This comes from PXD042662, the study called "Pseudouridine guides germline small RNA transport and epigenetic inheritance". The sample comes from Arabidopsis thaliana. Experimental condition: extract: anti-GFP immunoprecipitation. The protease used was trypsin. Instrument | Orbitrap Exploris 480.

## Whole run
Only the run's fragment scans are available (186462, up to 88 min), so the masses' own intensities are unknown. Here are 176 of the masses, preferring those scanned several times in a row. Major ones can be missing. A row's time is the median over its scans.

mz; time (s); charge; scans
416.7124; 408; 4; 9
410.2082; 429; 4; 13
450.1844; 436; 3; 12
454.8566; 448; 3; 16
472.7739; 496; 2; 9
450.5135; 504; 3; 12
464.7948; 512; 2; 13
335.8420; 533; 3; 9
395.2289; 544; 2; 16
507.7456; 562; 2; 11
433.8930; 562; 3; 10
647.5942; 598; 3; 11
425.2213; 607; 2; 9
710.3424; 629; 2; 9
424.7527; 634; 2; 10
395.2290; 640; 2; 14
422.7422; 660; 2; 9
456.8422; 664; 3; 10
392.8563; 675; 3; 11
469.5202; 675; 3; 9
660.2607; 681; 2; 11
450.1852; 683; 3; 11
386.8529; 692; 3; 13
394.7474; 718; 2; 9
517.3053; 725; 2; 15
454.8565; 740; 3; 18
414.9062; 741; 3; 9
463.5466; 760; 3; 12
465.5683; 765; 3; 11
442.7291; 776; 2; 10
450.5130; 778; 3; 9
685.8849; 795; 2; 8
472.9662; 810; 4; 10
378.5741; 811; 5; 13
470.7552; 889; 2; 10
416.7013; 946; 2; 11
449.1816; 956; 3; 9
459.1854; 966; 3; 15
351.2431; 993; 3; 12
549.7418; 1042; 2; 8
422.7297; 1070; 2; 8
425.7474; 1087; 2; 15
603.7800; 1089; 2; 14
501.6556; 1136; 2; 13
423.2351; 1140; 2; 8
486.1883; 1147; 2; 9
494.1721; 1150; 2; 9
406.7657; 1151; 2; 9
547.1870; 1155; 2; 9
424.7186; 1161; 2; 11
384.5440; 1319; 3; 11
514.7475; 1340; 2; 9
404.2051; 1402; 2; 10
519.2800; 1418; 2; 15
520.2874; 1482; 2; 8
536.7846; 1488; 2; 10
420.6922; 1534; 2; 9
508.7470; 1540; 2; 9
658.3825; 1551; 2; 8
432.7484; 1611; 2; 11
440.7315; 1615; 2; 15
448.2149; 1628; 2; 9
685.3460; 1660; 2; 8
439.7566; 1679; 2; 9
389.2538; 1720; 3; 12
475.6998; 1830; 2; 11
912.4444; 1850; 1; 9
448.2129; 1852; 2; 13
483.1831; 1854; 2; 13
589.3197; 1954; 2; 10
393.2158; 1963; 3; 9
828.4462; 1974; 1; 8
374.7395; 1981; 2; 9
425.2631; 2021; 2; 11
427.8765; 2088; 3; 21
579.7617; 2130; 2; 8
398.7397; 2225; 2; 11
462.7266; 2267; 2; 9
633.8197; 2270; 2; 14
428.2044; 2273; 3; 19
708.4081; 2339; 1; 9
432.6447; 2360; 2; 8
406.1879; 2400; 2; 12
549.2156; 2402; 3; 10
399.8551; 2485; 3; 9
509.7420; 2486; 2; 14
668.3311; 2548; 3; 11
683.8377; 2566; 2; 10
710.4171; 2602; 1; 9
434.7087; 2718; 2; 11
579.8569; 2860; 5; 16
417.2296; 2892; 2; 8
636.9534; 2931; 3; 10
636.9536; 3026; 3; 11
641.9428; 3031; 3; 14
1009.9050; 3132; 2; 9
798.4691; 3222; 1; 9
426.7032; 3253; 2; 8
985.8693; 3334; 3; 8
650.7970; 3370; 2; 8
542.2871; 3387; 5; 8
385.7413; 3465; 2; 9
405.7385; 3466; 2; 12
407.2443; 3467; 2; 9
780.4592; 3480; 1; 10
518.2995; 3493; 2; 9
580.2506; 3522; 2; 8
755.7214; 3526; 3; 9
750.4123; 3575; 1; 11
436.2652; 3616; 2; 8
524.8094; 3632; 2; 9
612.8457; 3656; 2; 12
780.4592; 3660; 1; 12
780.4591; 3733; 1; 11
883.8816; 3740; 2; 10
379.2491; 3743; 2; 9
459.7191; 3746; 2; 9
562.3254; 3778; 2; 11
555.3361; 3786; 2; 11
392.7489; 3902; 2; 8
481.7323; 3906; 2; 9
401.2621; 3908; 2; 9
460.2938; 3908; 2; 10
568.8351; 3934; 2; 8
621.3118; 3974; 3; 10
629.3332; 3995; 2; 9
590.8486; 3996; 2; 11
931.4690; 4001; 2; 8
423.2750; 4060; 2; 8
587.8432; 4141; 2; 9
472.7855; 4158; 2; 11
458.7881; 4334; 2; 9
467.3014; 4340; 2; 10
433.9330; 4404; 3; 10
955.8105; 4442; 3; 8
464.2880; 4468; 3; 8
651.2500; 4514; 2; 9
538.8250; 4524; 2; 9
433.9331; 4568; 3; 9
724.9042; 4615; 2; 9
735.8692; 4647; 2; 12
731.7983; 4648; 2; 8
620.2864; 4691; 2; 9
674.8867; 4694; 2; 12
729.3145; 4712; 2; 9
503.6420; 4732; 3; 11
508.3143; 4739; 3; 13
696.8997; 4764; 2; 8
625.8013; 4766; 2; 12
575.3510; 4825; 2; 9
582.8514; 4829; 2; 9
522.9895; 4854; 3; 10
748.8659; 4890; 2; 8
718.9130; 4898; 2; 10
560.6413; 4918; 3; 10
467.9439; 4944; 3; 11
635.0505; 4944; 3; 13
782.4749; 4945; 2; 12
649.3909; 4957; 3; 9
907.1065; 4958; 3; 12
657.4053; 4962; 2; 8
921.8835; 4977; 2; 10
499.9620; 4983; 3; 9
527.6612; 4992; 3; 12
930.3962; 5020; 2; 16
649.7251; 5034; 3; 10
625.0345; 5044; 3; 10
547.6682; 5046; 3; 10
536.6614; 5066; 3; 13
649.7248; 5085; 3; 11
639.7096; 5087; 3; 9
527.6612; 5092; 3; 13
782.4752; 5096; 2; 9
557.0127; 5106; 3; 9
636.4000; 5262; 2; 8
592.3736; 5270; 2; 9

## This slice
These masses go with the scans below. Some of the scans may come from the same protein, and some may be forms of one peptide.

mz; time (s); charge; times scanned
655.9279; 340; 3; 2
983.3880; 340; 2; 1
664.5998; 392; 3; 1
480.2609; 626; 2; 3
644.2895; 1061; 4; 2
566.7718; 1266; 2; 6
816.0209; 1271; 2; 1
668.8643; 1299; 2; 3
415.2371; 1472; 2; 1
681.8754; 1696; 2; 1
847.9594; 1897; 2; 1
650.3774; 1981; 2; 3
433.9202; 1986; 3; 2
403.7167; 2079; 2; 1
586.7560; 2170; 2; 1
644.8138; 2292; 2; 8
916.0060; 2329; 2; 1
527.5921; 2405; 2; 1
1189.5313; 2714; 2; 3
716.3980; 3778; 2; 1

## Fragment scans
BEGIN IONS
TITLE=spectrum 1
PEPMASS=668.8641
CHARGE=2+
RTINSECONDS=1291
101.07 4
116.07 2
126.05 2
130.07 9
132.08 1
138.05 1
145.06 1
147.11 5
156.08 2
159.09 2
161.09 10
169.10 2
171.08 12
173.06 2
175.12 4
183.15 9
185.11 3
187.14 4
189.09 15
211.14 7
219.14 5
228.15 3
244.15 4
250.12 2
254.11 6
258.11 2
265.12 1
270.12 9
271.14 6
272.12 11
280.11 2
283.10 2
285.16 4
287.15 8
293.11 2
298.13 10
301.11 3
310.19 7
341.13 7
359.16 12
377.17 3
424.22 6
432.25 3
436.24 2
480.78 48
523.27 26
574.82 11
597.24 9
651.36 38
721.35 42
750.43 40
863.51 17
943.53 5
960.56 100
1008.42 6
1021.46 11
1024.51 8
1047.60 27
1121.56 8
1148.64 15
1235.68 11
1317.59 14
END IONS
Putative peptide: TSTSPIVKSFNR
Confidence: 0.99
Fragment ions:
175.12: y1
436.24: y3
523.27: y4
651.36: y5
750.43: y6
863.51: y7
432.25: y7++
960.56: y8
480.78: y8++
1047.60: y9
1148.64: y10
574.82: y10++
1235.68: y11
189.09: b2
377.17: b4
943.53: y8-NH3
171.08: b2-H2O
272.12: b3-H2O
359.16: b4-H2O
161.09: a2
183.15: internal PI-CO
211.14: internal PI

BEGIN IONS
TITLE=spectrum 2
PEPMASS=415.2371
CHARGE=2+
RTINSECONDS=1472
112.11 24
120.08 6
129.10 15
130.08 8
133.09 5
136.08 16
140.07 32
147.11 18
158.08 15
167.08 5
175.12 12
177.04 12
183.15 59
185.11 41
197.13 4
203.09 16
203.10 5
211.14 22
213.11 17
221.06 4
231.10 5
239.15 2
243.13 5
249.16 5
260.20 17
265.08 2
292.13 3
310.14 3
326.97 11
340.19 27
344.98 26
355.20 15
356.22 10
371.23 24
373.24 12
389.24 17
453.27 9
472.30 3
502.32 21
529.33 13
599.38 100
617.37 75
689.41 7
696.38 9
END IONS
Putative peptide: ETPIELK
Confidence: 0.98
Fragment ions:
147.11: y1
260.20: y2
389.24: y3
502.32: y4
599.38: y5
231.10: b2
129.10: y1-H2O
371.23: y3-H2O
310.14: b3-H2O
203.10: a2
340.19: internal PIE
453.27: internal PIEL

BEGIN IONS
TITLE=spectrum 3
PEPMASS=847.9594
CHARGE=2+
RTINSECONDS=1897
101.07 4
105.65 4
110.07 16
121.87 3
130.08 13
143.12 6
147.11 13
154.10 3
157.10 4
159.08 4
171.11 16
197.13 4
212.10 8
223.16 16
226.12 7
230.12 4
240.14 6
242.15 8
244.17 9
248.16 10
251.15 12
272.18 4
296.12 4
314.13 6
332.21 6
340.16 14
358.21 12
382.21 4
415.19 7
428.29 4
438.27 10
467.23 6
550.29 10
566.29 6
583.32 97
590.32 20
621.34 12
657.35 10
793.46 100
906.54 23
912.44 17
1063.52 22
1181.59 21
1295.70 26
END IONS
Putative peptide: VAASASSSQLPLPQNPK
Confidence: 0.99
Fragment ions:
147.11: y1
244.17: y2
358.21: y3
583.32: y5
793.46: y7
906.54: y8
1295.70: y12
171.11: b2
242.15: b3
566.29: y5-NH3
382.21: b5-H2O
143.12: a2
159.08: internal AS
212.10: internal NP
226.12: internal PQ
340.16: internal PQN
550.29: internal PLPQN
101.07: imm Q

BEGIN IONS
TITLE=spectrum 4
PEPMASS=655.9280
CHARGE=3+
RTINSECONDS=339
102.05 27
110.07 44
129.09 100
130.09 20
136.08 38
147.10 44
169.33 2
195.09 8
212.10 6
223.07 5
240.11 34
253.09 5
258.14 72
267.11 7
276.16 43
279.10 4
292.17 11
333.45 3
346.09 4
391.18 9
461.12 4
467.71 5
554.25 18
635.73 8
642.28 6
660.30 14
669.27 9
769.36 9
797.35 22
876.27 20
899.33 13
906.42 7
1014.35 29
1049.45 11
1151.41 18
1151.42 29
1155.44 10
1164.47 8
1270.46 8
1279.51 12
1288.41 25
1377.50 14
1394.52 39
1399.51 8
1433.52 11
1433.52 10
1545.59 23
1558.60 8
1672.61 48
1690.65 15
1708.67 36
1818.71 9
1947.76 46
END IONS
Putative peptide: EQYKEHHDDDDYDEK
Confidence: 0.99
Fragment ions:
276.16: y2
391.18: y3
554.25: y4
669.27: y5
899.33: y7
1014.35: y8
1151.41: y9
1708.67: y13
1690.65: b13
130.09: y1-NH3
1270.46: y10-H2O
635.73: y10-H2O++
1399.51: y11-H2O
1818.71: y14-H2O
660.30: b5-H2O
797.35: b6-H2O
467.71: b7-H2O++
1049.45: b8-H2O
1164.47: b9-H2O
1279.51: b10-H2O
1394.52: b11-H2O
1672.61: b13-H2O
102.05: a1
253.09: internal HD
267.11: internal EH
279.10: internal DY
292.17: internal YK
346.09: internal DDD
461.12: internal DDDD
110.07: imm H
136.08: imm Y

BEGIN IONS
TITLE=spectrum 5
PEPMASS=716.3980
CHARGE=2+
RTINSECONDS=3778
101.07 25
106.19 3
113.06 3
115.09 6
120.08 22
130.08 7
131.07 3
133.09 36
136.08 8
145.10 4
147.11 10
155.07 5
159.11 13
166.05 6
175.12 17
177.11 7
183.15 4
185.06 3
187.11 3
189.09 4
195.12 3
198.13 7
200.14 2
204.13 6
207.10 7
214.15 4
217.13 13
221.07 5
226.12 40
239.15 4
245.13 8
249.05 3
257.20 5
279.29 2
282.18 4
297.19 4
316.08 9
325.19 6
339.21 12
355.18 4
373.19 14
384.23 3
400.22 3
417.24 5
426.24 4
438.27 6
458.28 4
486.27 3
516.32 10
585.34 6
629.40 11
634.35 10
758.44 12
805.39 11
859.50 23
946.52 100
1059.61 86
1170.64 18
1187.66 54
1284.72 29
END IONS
Putative peptide: FPQLSTEIVLER
Confidence: 0.99
Fragment ions:
175.12: y1
417.24: y3
516.32: y4
629.40: y5
758.44: y6
859.50: y7
946.52: y8
1059.61: y9
1187.66: y10
1284.72: y11
245.13: b2
373.19: b3
486.27: b4
400.22: y3-NH3
1170.64: y10-NH3
585.34: y10-H2O++
634.35: y11-NH3++
355.18: b3-H2O
217.13: a2
458.28: a4
189.09: internal ST
198.13: internal PQ-CO
226.12: internal PQ
339.21: internal PQL
426.24: internal PQLS
101.07: imm Q
120.08: imm F

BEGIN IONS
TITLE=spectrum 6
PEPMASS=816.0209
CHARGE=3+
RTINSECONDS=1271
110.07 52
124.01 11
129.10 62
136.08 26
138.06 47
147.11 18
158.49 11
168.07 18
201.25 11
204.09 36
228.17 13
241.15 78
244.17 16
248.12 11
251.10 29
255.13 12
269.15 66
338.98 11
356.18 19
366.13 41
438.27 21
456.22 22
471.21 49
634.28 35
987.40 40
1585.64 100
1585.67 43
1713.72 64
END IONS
Putative peptide: (+26)-IESDYVKPSYGGHEDDGDDGHK
Confidence: 0.40
Fragment ions:
147.11: y1
456.22: y4
1585.64: y15
1713.72: y16
269.15: b2
356.18: b3
471.21: b4
634.28: b5
129.10: y1-H2O
987.40: b18-NH3++
241.15: a2
228.17: internal VK
251.10: internal SY
366.13: internal SDY
110.07: imm H
136.08: imm Y

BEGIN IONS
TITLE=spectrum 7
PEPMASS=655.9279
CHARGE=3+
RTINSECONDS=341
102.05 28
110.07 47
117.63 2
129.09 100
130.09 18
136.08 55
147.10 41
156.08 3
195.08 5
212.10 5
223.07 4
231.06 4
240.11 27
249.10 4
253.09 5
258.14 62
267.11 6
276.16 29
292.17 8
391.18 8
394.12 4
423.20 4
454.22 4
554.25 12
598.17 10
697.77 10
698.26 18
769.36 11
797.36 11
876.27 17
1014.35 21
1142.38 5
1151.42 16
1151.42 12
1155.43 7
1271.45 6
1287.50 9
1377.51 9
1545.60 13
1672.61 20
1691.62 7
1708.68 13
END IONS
Same precursor as scan 4 and at about the same time. Recurring here: that scan's y2, y3, y4, y8, y9 and y13.
Putative peptide: EQYKEHHDDDDYDEK
Confidence: 0.99
Fragment ions:
276.16: y2
391.18: y3
554.25: y4
1014.35: y8
1151.42: y9
1545.60: y12
1708.68: y13
130.09: y1-NH3
1271.45: y10-NH3
1691.62: y13-NH3
797.36: b6-H2O
697.77: b11-H2O++
698.26: b11-NH3++
1672.61: b13-H2O
102.05: a1
231.06: internal DD
249.10: internal EH-H2O
253.09: internal HD
267.11: internal EH
292.17: internal YK
394.12: internal DDY
110.07: imm H
136.08: imm Y

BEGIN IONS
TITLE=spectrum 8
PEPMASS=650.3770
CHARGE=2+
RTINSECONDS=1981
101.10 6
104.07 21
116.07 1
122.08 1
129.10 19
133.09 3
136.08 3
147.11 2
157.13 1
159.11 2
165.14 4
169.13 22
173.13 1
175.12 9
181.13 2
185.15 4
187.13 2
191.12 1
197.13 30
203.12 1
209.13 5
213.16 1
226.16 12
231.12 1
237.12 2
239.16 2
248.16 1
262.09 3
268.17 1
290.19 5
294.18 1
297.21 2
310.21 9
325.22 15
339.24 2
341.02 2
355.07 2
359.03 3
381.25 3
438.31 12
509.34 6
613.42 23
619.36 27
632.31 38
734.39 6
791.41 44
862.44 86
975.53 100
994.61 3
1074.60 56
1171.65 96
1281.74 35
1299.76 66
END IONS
Putative peptide: KPVIAGDTLVMR
Confidence: 0.99
Fragment ions:
175.12: y1
619.36: y5
734.39: y6
791.41: y7
862.44: y8
975.53: y9
1074.60: y10
1171.65: y11
226.16: b2
325.22: b3
438.31: b4
509.34: b5
209.13: b2-NH3
169.13: internal PV-CO
197.13: internal PV
213.16: internal VI
310.21: internal PVI

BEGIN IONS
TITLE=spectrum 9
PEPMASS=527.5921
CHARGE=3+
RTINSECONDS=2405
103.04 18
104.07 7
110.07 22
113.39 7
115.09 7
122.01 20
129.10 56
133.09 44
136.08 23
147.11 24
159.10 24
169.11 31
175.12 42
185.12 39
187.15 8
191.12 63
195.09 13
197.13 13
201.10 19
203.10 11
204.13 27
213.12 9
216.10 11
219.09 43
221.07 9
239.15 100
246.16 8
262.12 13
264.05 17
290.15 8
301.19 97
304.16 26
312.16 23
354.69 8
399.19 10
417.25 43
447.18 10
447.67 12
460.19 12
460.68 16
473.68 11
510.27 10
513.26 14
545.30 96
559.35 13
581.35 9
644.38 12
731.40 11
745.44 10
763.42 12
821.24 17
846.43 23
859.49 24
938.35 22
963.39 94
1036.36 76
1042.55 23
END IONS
Putative peptide: C(mmts)NFKPVDSVQIER
Confidence: 0.99
Fragment ions:
175.12: y1
304.16: y2
417.25: y3
545.30: y4
644.38: y5
731.40: y6
846.43: y7
1042.55: y9
264.05: b2
460.19: b8-H2O++
460.68: b8-NH3++
122.01: a1
312.16: internal PVD
399.19: internal PVDS

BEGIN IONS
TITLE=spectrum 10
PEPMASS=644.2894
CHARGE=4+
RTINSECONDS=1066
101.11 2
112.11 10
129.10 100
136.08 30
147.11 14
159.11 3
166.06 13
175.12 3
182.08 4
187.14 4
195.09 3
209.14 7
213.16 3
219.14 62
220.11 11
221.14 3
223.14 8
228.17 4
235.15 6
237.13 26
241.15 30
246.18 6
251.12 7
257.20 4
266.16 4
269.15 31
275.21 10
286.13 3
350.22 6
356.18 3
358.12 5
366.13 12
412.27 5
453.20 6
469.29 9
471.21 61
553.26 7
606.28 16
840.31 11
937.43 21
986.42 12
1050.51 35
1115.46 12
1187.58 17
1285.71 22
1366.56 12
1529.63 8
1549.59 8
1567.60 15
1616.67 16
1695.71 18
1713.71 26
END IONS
Putative peptide: (+26)-IESDYVKPSYGGHEDDGDDGHKK
Confidence: 0.90
Fragment ions:
147.11: y1
275.21: y2
412.27: y3
469.29: y4
235.15: y4++
986.42: y9
1115.46: y10
1366.56: y13
1529.63: y14
1616.67: y15
1713.71: y16
269.15: b2
356.18: b3
471.21: b4
129.10: y1-H2O
257.20: y2-H2O
1695.71: y16-H2O
453.20: b4-H2O
112.11: a1
241.15: a2
195.09: internal GH
228.17: internal VK
266.16: internal HK
366.13: internal SDY
101.11: imm K
136.08: imm Y

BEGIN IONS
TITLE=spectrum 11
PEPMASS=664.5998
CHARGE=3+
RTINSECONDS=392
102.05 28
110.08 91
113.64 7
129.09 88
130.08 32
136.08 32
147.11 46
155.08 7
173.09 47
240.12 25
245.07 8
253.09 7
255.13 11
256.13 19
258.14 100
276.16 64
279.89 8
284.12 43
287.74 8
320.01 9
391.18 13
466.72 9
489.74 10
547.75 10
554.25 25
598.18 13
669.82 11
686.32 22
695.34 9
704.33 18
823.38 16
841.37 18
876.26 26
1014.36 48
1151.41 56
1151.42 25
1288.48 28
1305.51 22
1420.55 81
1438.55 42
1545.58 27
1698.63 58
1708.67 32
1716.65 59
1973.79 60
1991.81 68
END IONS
Compared with scan 4, the neutral mass is about 26.02 Da heavier. Recurring here: scan 4's y2, y3, y4, y8, y9 and y13. Moved by the same mass: that scan's b13 to 1716.65.
Putative peptide: (+26)-EQYKEHHDDDDYDEK
Confidence: 0.85
Fragment ions:
276.16: y2
391.18: y3
554.25: y4
1014.36: y8
1151.41: y9
1288.48: y10
1545.58: y12
1708.67: y13
284.12: b2
704.33: b5
1438.55: b11
1716.65: b13
686.32: b5-H2O
823.38: b6-H2O
1305.51: b10-H2O
1420.55: b11-H2O
1698.63: b13-H2O
256.13: a2
1991.81: prec
253.09: internal HD
102.05: imm E
136.08: imm Y

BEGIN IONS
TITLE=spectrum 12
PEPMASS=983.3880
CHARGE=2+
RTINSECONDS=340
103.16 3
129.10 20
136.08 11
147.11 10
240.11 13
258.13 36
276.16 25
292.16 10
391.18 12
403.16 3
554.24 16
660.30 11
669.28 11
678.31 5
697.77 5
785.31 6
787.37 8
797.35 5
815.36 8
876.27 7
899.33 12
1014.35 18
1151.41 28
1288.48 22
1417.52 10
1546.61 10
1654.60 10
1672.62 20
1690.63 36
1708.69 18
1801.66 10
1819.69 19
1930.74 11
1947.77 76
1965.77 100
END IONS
The same neutral mass as scan 7, at another charge and at about the same time. Shared peaks include scan 7's y2, y3, y4, y8, y9 and y13.
Putative peptide: EQYKEHHDDDDYDEK
Confidence: 0.99
Fragment ions:
147.11: y1
276.16: y2
391.18: y3
554.24: y4
669.28: y5
899.33: y7
1014.35: y8
1151.41: y9
1288.48: y10
1417.52: y11
1708.69: y13
678.31: b5
815.36: b6
1690.63: b13
1819.69: b14
129.10: y1-H2O
403.16: b3-H2O
660.30: b5-H2O
797.35: b6-H2O
697.77: b11-H2O++
1672.62: b13-H2O
1801.66: b14-H2O
787.37: a6
1965.77: prec
292.16: internal YK
136.08: imm Y

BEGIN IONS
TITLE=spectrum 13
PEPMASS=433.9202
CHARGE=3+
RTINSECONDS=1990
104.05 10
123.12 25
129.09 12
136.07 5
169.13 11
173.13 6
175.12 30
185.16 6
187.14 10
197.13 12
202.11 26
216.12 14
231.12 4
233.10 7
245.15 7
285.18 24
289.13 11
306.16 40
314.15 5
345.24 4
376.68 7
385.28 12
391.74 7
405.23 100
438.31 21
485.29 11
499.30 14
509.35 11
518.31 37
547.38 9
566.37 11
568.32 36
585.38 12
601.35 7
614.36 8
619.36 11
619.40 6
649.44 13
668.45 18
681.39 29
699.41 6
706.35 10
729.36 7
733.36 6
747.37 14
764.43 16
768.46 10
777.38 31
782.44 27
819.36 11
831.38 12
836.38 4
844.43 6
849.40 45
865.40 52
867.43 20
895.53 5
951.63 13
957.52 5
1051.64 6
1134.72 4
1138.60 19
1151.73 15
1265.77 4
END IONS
The same neutral mass as scan 8, in a different charge state and at about the same time. Shared peaks include that scan's b4, b5, y1 and y5.
Putative peptide: KPVIAGDTLVMR
Confidence: 0.99
Fragment ions:
175.12: y1
306.16: y2
405.23: y3
518.31: y4
619.36: y5
438.31: b4
509.35: b5
566.37: b6
681.39: b7
782.44: b8
895.53: b9
289.13: y2-NH3
601.35: y5-H2O
844.43: y8-H2O
957.52: y9-H2O
764.43: b8-H2O
104.05: imm M

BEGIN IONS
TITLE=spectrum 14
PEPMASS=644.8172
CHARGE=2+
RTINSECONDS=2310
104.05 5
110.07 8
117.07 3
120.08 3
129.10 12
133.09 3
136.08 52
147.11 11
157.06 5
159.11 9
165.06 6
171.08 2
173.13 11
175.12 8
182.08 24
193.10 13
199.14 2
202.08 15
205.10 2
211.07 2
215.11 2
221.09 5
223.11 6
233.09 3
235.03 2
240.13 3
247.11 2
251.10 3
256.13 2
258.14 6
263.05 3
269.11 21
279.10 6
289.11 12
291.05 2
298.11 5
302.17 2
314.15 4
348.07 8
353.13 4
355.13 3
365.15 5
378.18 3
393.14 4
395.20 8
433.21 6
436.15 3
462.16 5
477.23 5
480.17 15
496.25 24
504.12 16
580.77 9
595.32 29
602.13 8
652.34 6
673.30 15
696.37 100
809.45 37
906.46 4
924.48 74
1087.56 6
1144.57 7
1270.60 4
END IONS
Putative peptide: SGGYDITVTYGR
Confidence: 0.90
Fragment ions:
175.12: y1
395.20: y3
496.25: y4
595.32: y5
696.37: y6
809.45: y7
924.48: y8
1087.56: y9
1144.57: y10
202.08: b3
365.15: b4
480.17: b5
215.11: y2-NH3
378.18: y3-NH3
906.46: y8-H2O
462.16: b5-H2O
117.07: a2
193.10: internal GY-CO
221.09: internal GY
251.10: internal YD-CO
279.10: internal YD
302.17: internal TVT
393.14: internal GGYD
136.08: imm Y

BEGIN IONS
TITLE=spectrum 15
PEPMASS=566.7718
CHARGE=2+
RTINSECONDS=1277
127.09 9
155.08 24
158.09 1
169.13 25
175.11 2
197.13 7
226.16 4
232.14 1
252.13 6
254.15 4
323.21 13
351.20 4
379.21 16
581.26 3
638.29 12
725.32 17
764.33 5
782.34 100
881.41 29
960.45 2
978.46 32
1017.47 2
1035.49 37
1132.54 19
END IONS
Putative peptide: PGPVGSGSDFGR
Confidence: 0.99
Fragment ions:
232.14: y2
379.21: y3
581.26: y5
638.29: y6
725.32: y7
782.34: y8
881.41: y9
978.46: y10
1035.49: y11
155.08: b2
252.13: b3
351.20: b4
158.09: y1-NH3
764.33: y8-H2O
960.45: y10-H2O
1017.47: y11-H2O
127.09: a2
323.21: a4
1132.54: prec
169.13: internal PV-CO
197.13: internal PV
254.15: internal GPV

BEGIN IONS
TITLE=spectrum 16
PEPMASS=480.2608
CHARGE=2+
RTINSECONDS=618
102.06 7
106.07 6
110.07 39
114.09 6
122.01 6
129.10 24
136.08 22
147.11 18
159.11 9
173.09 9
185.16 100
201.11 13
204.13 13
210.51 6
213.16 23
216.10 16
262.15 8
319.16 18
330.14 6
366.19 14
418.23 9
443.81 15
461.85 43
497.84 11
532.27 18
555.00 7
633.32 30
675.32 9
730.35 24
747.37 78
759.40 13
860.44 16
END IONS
Putative peptide: VLNTNVDGK
Confidence: 0.99
Fragment ions:
147.11: y1
204.13: y2
319.16: y3
418.23: y4
532.27: y5
633.32: y6
747.37: y7
860.44: y8
213.16: b2
129.10: y1-H2O
201.11: y4-NH3++
216.10: internal NT
330.14: internal NTN

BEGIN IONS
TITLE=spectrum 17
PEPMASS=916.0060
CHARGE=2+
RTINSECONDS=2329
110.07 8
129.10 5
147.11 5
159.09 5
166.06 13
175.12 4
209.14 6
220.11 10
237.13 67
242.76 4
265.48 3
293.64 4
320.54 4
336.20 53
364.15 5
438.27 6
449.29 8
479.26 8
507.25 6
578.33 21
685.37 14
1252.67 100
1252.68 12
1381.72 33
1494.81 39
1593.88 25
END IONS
Putative peptide: VHVIEPENVKPNLWR with an M+1 precursor
Confidence: 0.90
Fragment ions:
175.12: y1
685.37: y5
1252.68: y10
1381.72: y11
1494.81: y12
1593.88: y13
237.13: b2
336.20: b3
449.29: b4
578.33: b5
209.14: a2
479.26: internal HVIE
110.07: imm H
159.09: imm W

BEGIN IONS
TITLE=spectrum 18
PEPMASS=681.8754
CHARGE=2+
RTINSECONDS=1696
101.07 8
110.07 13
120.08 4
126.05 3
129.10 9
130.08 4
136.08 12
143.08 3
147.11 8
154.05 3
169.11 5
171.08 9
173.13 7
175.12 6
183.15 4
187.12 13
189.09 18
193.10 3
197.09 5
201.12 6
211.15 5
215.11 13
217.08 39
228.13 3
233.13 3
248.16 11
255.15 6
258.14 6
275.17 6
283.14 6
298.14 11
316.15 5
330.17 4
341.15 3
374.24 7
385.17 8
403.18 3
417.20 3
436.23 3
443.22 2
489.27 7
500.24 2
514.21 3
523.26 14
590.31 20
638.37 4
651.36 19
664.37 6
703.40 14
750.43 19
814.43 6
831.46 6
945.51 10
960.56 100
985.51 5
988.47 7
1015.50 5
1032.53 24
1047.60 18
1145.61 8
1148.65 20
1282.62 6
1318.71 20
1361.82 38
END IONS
Compared with scan 1, this peptide measures about 26.02 Da heavier. Recurring here: scan 1's y1, y3, y4, y5, y6, y8, y9 and y10. Shifted by that mass: that scan's b4 to 403.18.
Putative peptide: (+26)-TSTSPIVKSFNR
Confidence: 0.85
Fragment ions:
175.12: y1
436.23: y3
523.26: y4
651.36: y5
750.43: y6
960.56: y8
1047.60: y9
1148.65: y10
316.15: b3
403.18: b4
500.24: b5
197.09: b2-H2O
298.14: b3-H2O
385.17: b4-H2O
120.08: imm F

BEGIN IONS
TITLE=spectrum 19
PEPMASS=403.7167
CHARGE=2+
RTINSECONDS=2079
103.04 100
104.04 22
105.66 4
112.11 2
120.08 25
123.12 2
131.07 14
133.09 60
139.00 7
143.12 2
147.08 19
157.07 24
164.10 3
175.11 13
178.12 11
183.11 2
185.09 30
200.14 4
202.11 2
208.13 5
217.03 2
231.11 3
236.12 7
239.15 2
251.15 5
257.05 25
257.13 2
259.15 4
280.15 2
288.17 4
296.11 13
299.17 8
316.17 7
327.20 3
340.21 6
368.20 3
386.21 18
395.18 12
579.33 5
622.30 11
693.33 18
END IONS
Putative peptide: LANIVC(mmts)K
Confidence: 0.40
Not ruled out: IANVIC(mmts)K - 0.25
More than one sequence is compatible with the scan.
Fragment ions under the best match:
296.11: y2
395.18: y3
622.30: y5
693.33: y6
299.17: b3

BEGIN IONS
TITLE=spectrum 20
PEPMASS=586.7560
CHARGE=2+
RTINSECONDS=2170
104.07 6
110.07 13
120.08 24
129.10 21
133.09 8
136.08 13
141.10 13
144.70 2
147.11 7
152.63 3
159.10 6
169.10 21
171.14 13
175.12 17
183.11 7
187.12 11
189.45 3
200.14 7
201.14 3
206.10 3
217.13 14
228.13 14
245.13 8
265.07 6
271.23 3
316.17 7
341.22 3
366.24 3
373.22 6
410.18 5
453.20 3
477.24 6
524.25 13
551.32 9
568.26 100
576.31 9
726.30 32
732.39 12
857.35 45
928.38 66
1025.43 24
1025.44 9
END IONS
Putative peptide: not identified

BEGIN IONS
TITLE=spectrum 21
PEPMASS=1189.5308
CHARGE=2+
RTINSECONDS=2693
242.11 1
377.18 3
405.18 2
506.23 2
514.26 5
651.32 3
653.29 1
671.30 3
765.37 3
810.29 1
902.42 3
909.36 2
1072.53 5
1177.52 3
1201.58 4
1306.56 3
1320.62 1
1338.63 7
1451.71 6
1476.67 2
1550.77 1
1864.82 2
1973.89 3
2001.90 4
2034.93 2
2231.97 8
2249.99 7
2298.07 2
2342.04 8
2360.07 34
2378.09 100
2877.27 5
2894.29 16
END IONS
Putative peptide: AGNTFTC(mmts)SVLHEGLHNHHTEK
Confidence: 0.90
Fragment ions:
514.26: y4
651.32: y5
765.37: y6
902.42: y7
1072.53: y9
1201.58: y10
1338.63: y11
1451.71: y12
1550.77: y13
2034.93: y17
2249.99: y19
1177.52: b11
1306.56: b12
1476.67: b14
1864.82: b17
2001.90: b18
2231.97: b20
1320.62: y11-H2O
810.29: b8-H2O
909.36: b9-H2O
1973.89: a18
2378.09: prec

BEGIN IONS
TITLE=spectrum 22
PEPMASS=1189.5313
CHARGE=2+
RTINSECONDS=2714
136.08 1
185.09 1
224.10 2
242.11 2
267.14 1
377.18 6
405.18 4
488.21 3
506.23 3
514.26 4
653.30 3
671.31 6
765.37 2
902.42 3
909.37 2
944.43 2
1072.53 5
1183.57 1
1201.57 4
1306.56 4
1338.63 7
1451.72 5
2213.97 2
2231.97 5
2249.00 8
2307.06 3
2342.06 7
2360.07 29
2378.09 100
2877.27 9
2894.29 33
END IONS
The same precursor as scan 21 and at about the same time. Shared peaks include scan 21's b20, y4, y6, y7, y9, y10, y11 and y12.
Putative peptide: AGNTFTC(mmts)SVLHEGLHNHHTEK
Confidence: 0.90
Fragment ions:
514.26: y4
765.37: y6
902.42: y7
1072.53: y9
1201.57: y10
1338.63: y11
1451.72: y12
944.43: y16++
2307.06: y20
1306.56: b12
2231.97: b20
1183.57: y10-H2O
909.37: b9-H2O
2213.97: b20-H2O
2378.09: prec

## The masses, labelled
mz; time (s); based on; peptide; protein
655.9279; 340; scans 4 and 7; EQYKEHHDDDDYDEK; Uncharacterized protein (A0A178VBF3)
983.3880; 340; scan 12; EQYKEHHDDDDYDEK; Uncharacterized protein (A0A178VBF3)
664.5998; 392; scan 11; (+26)-EQYKEHHDDDDYDEK; Uncharacterized protein (A0A178VBF3)
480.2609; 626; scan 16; VLNTNVDGK; RPS18A
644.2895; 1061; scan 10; (+26)-IESDYVKPSYGGHEDDGDDGHKK; Uncharacterized protein (A0A178VBF3)
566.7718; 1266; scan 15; PGPVGSGSDFGR; Uncharacterized protein (A0A178VBF3)
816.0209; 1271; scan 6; (+26)-IESDYVKPSYGGHEDDGDDGHK (only a guess); Uncharacterized protein (A0A178VBF3), if the peptide is right
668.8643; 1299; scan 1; TSTSPIVKSFNR; -
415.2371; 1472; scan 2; ETPIELK; a variant or close relative of 3-hydroxyacyl-[acyl-carrier-protein] dehydratase (Q9LX13)
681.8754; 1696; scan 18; (+26)-TSTSPIVKSFNR; -
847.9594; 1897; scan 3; VAASASSSQLPLPQNPK; AT5g04600/T32M21_200 (Q9LZ65)
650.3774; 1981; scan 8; KPVIAGDTLVMR; 3-hydroxyacyl-[acyl-carrier-protein] dehydratase (Q9LX13)
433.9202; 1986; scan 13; KPVIAGDTLVMR; 3-hydroxyacyl-[acyl-carrier-protein] dehydratase (Q9LX13)
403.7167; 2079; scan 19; LANIVC(mmts)K (only a guess); RPS18A, if the peptide is right
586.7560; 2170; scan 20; unassigned; -
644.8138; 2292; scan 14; SGGYDITVTYGR; Uncharacterized protein (A0A178VBF3)
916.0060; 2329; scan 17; VHVIEPENVKPNLWR with an M+1 precursor; AT5g04600/T32M21_200 (Q9LZ65)
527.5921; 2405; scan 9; C(mmts)NFKPVDSVQIER; AT5g04600/T32M21_200 (Q9LZ65)
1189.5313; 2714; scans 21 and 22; AGNTFTC(mmts)SVLHEGLHNHHTEK; -
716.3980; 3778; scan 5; FPQLSTEIVLER; HDT3

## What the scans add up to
- Scans 2, 8 and 13: 2 peptides of 3-hydroxyacyl-[acyl-carrier-protein] dehydratase (At5g10160, Q9LX13) or of its close relatives.
- Scans 3, 9 and 17: 3 peptides of AT5g04600/T32M21_200 (T32M21_200, Q9LZ65). These scans cover residues 16-32, 133-147 and 151-163 of its 222 residues.
- Scans 4, 7, 10, 11, 12, 14 and 15: 4 peptides of Uncharacterized protein (AXX17_At3g31880, A0A178VBF3). These scans cover residues 23-34, 85-96, 126-148 and 191-205 of its 312 residues. Scan 6 may belong here too.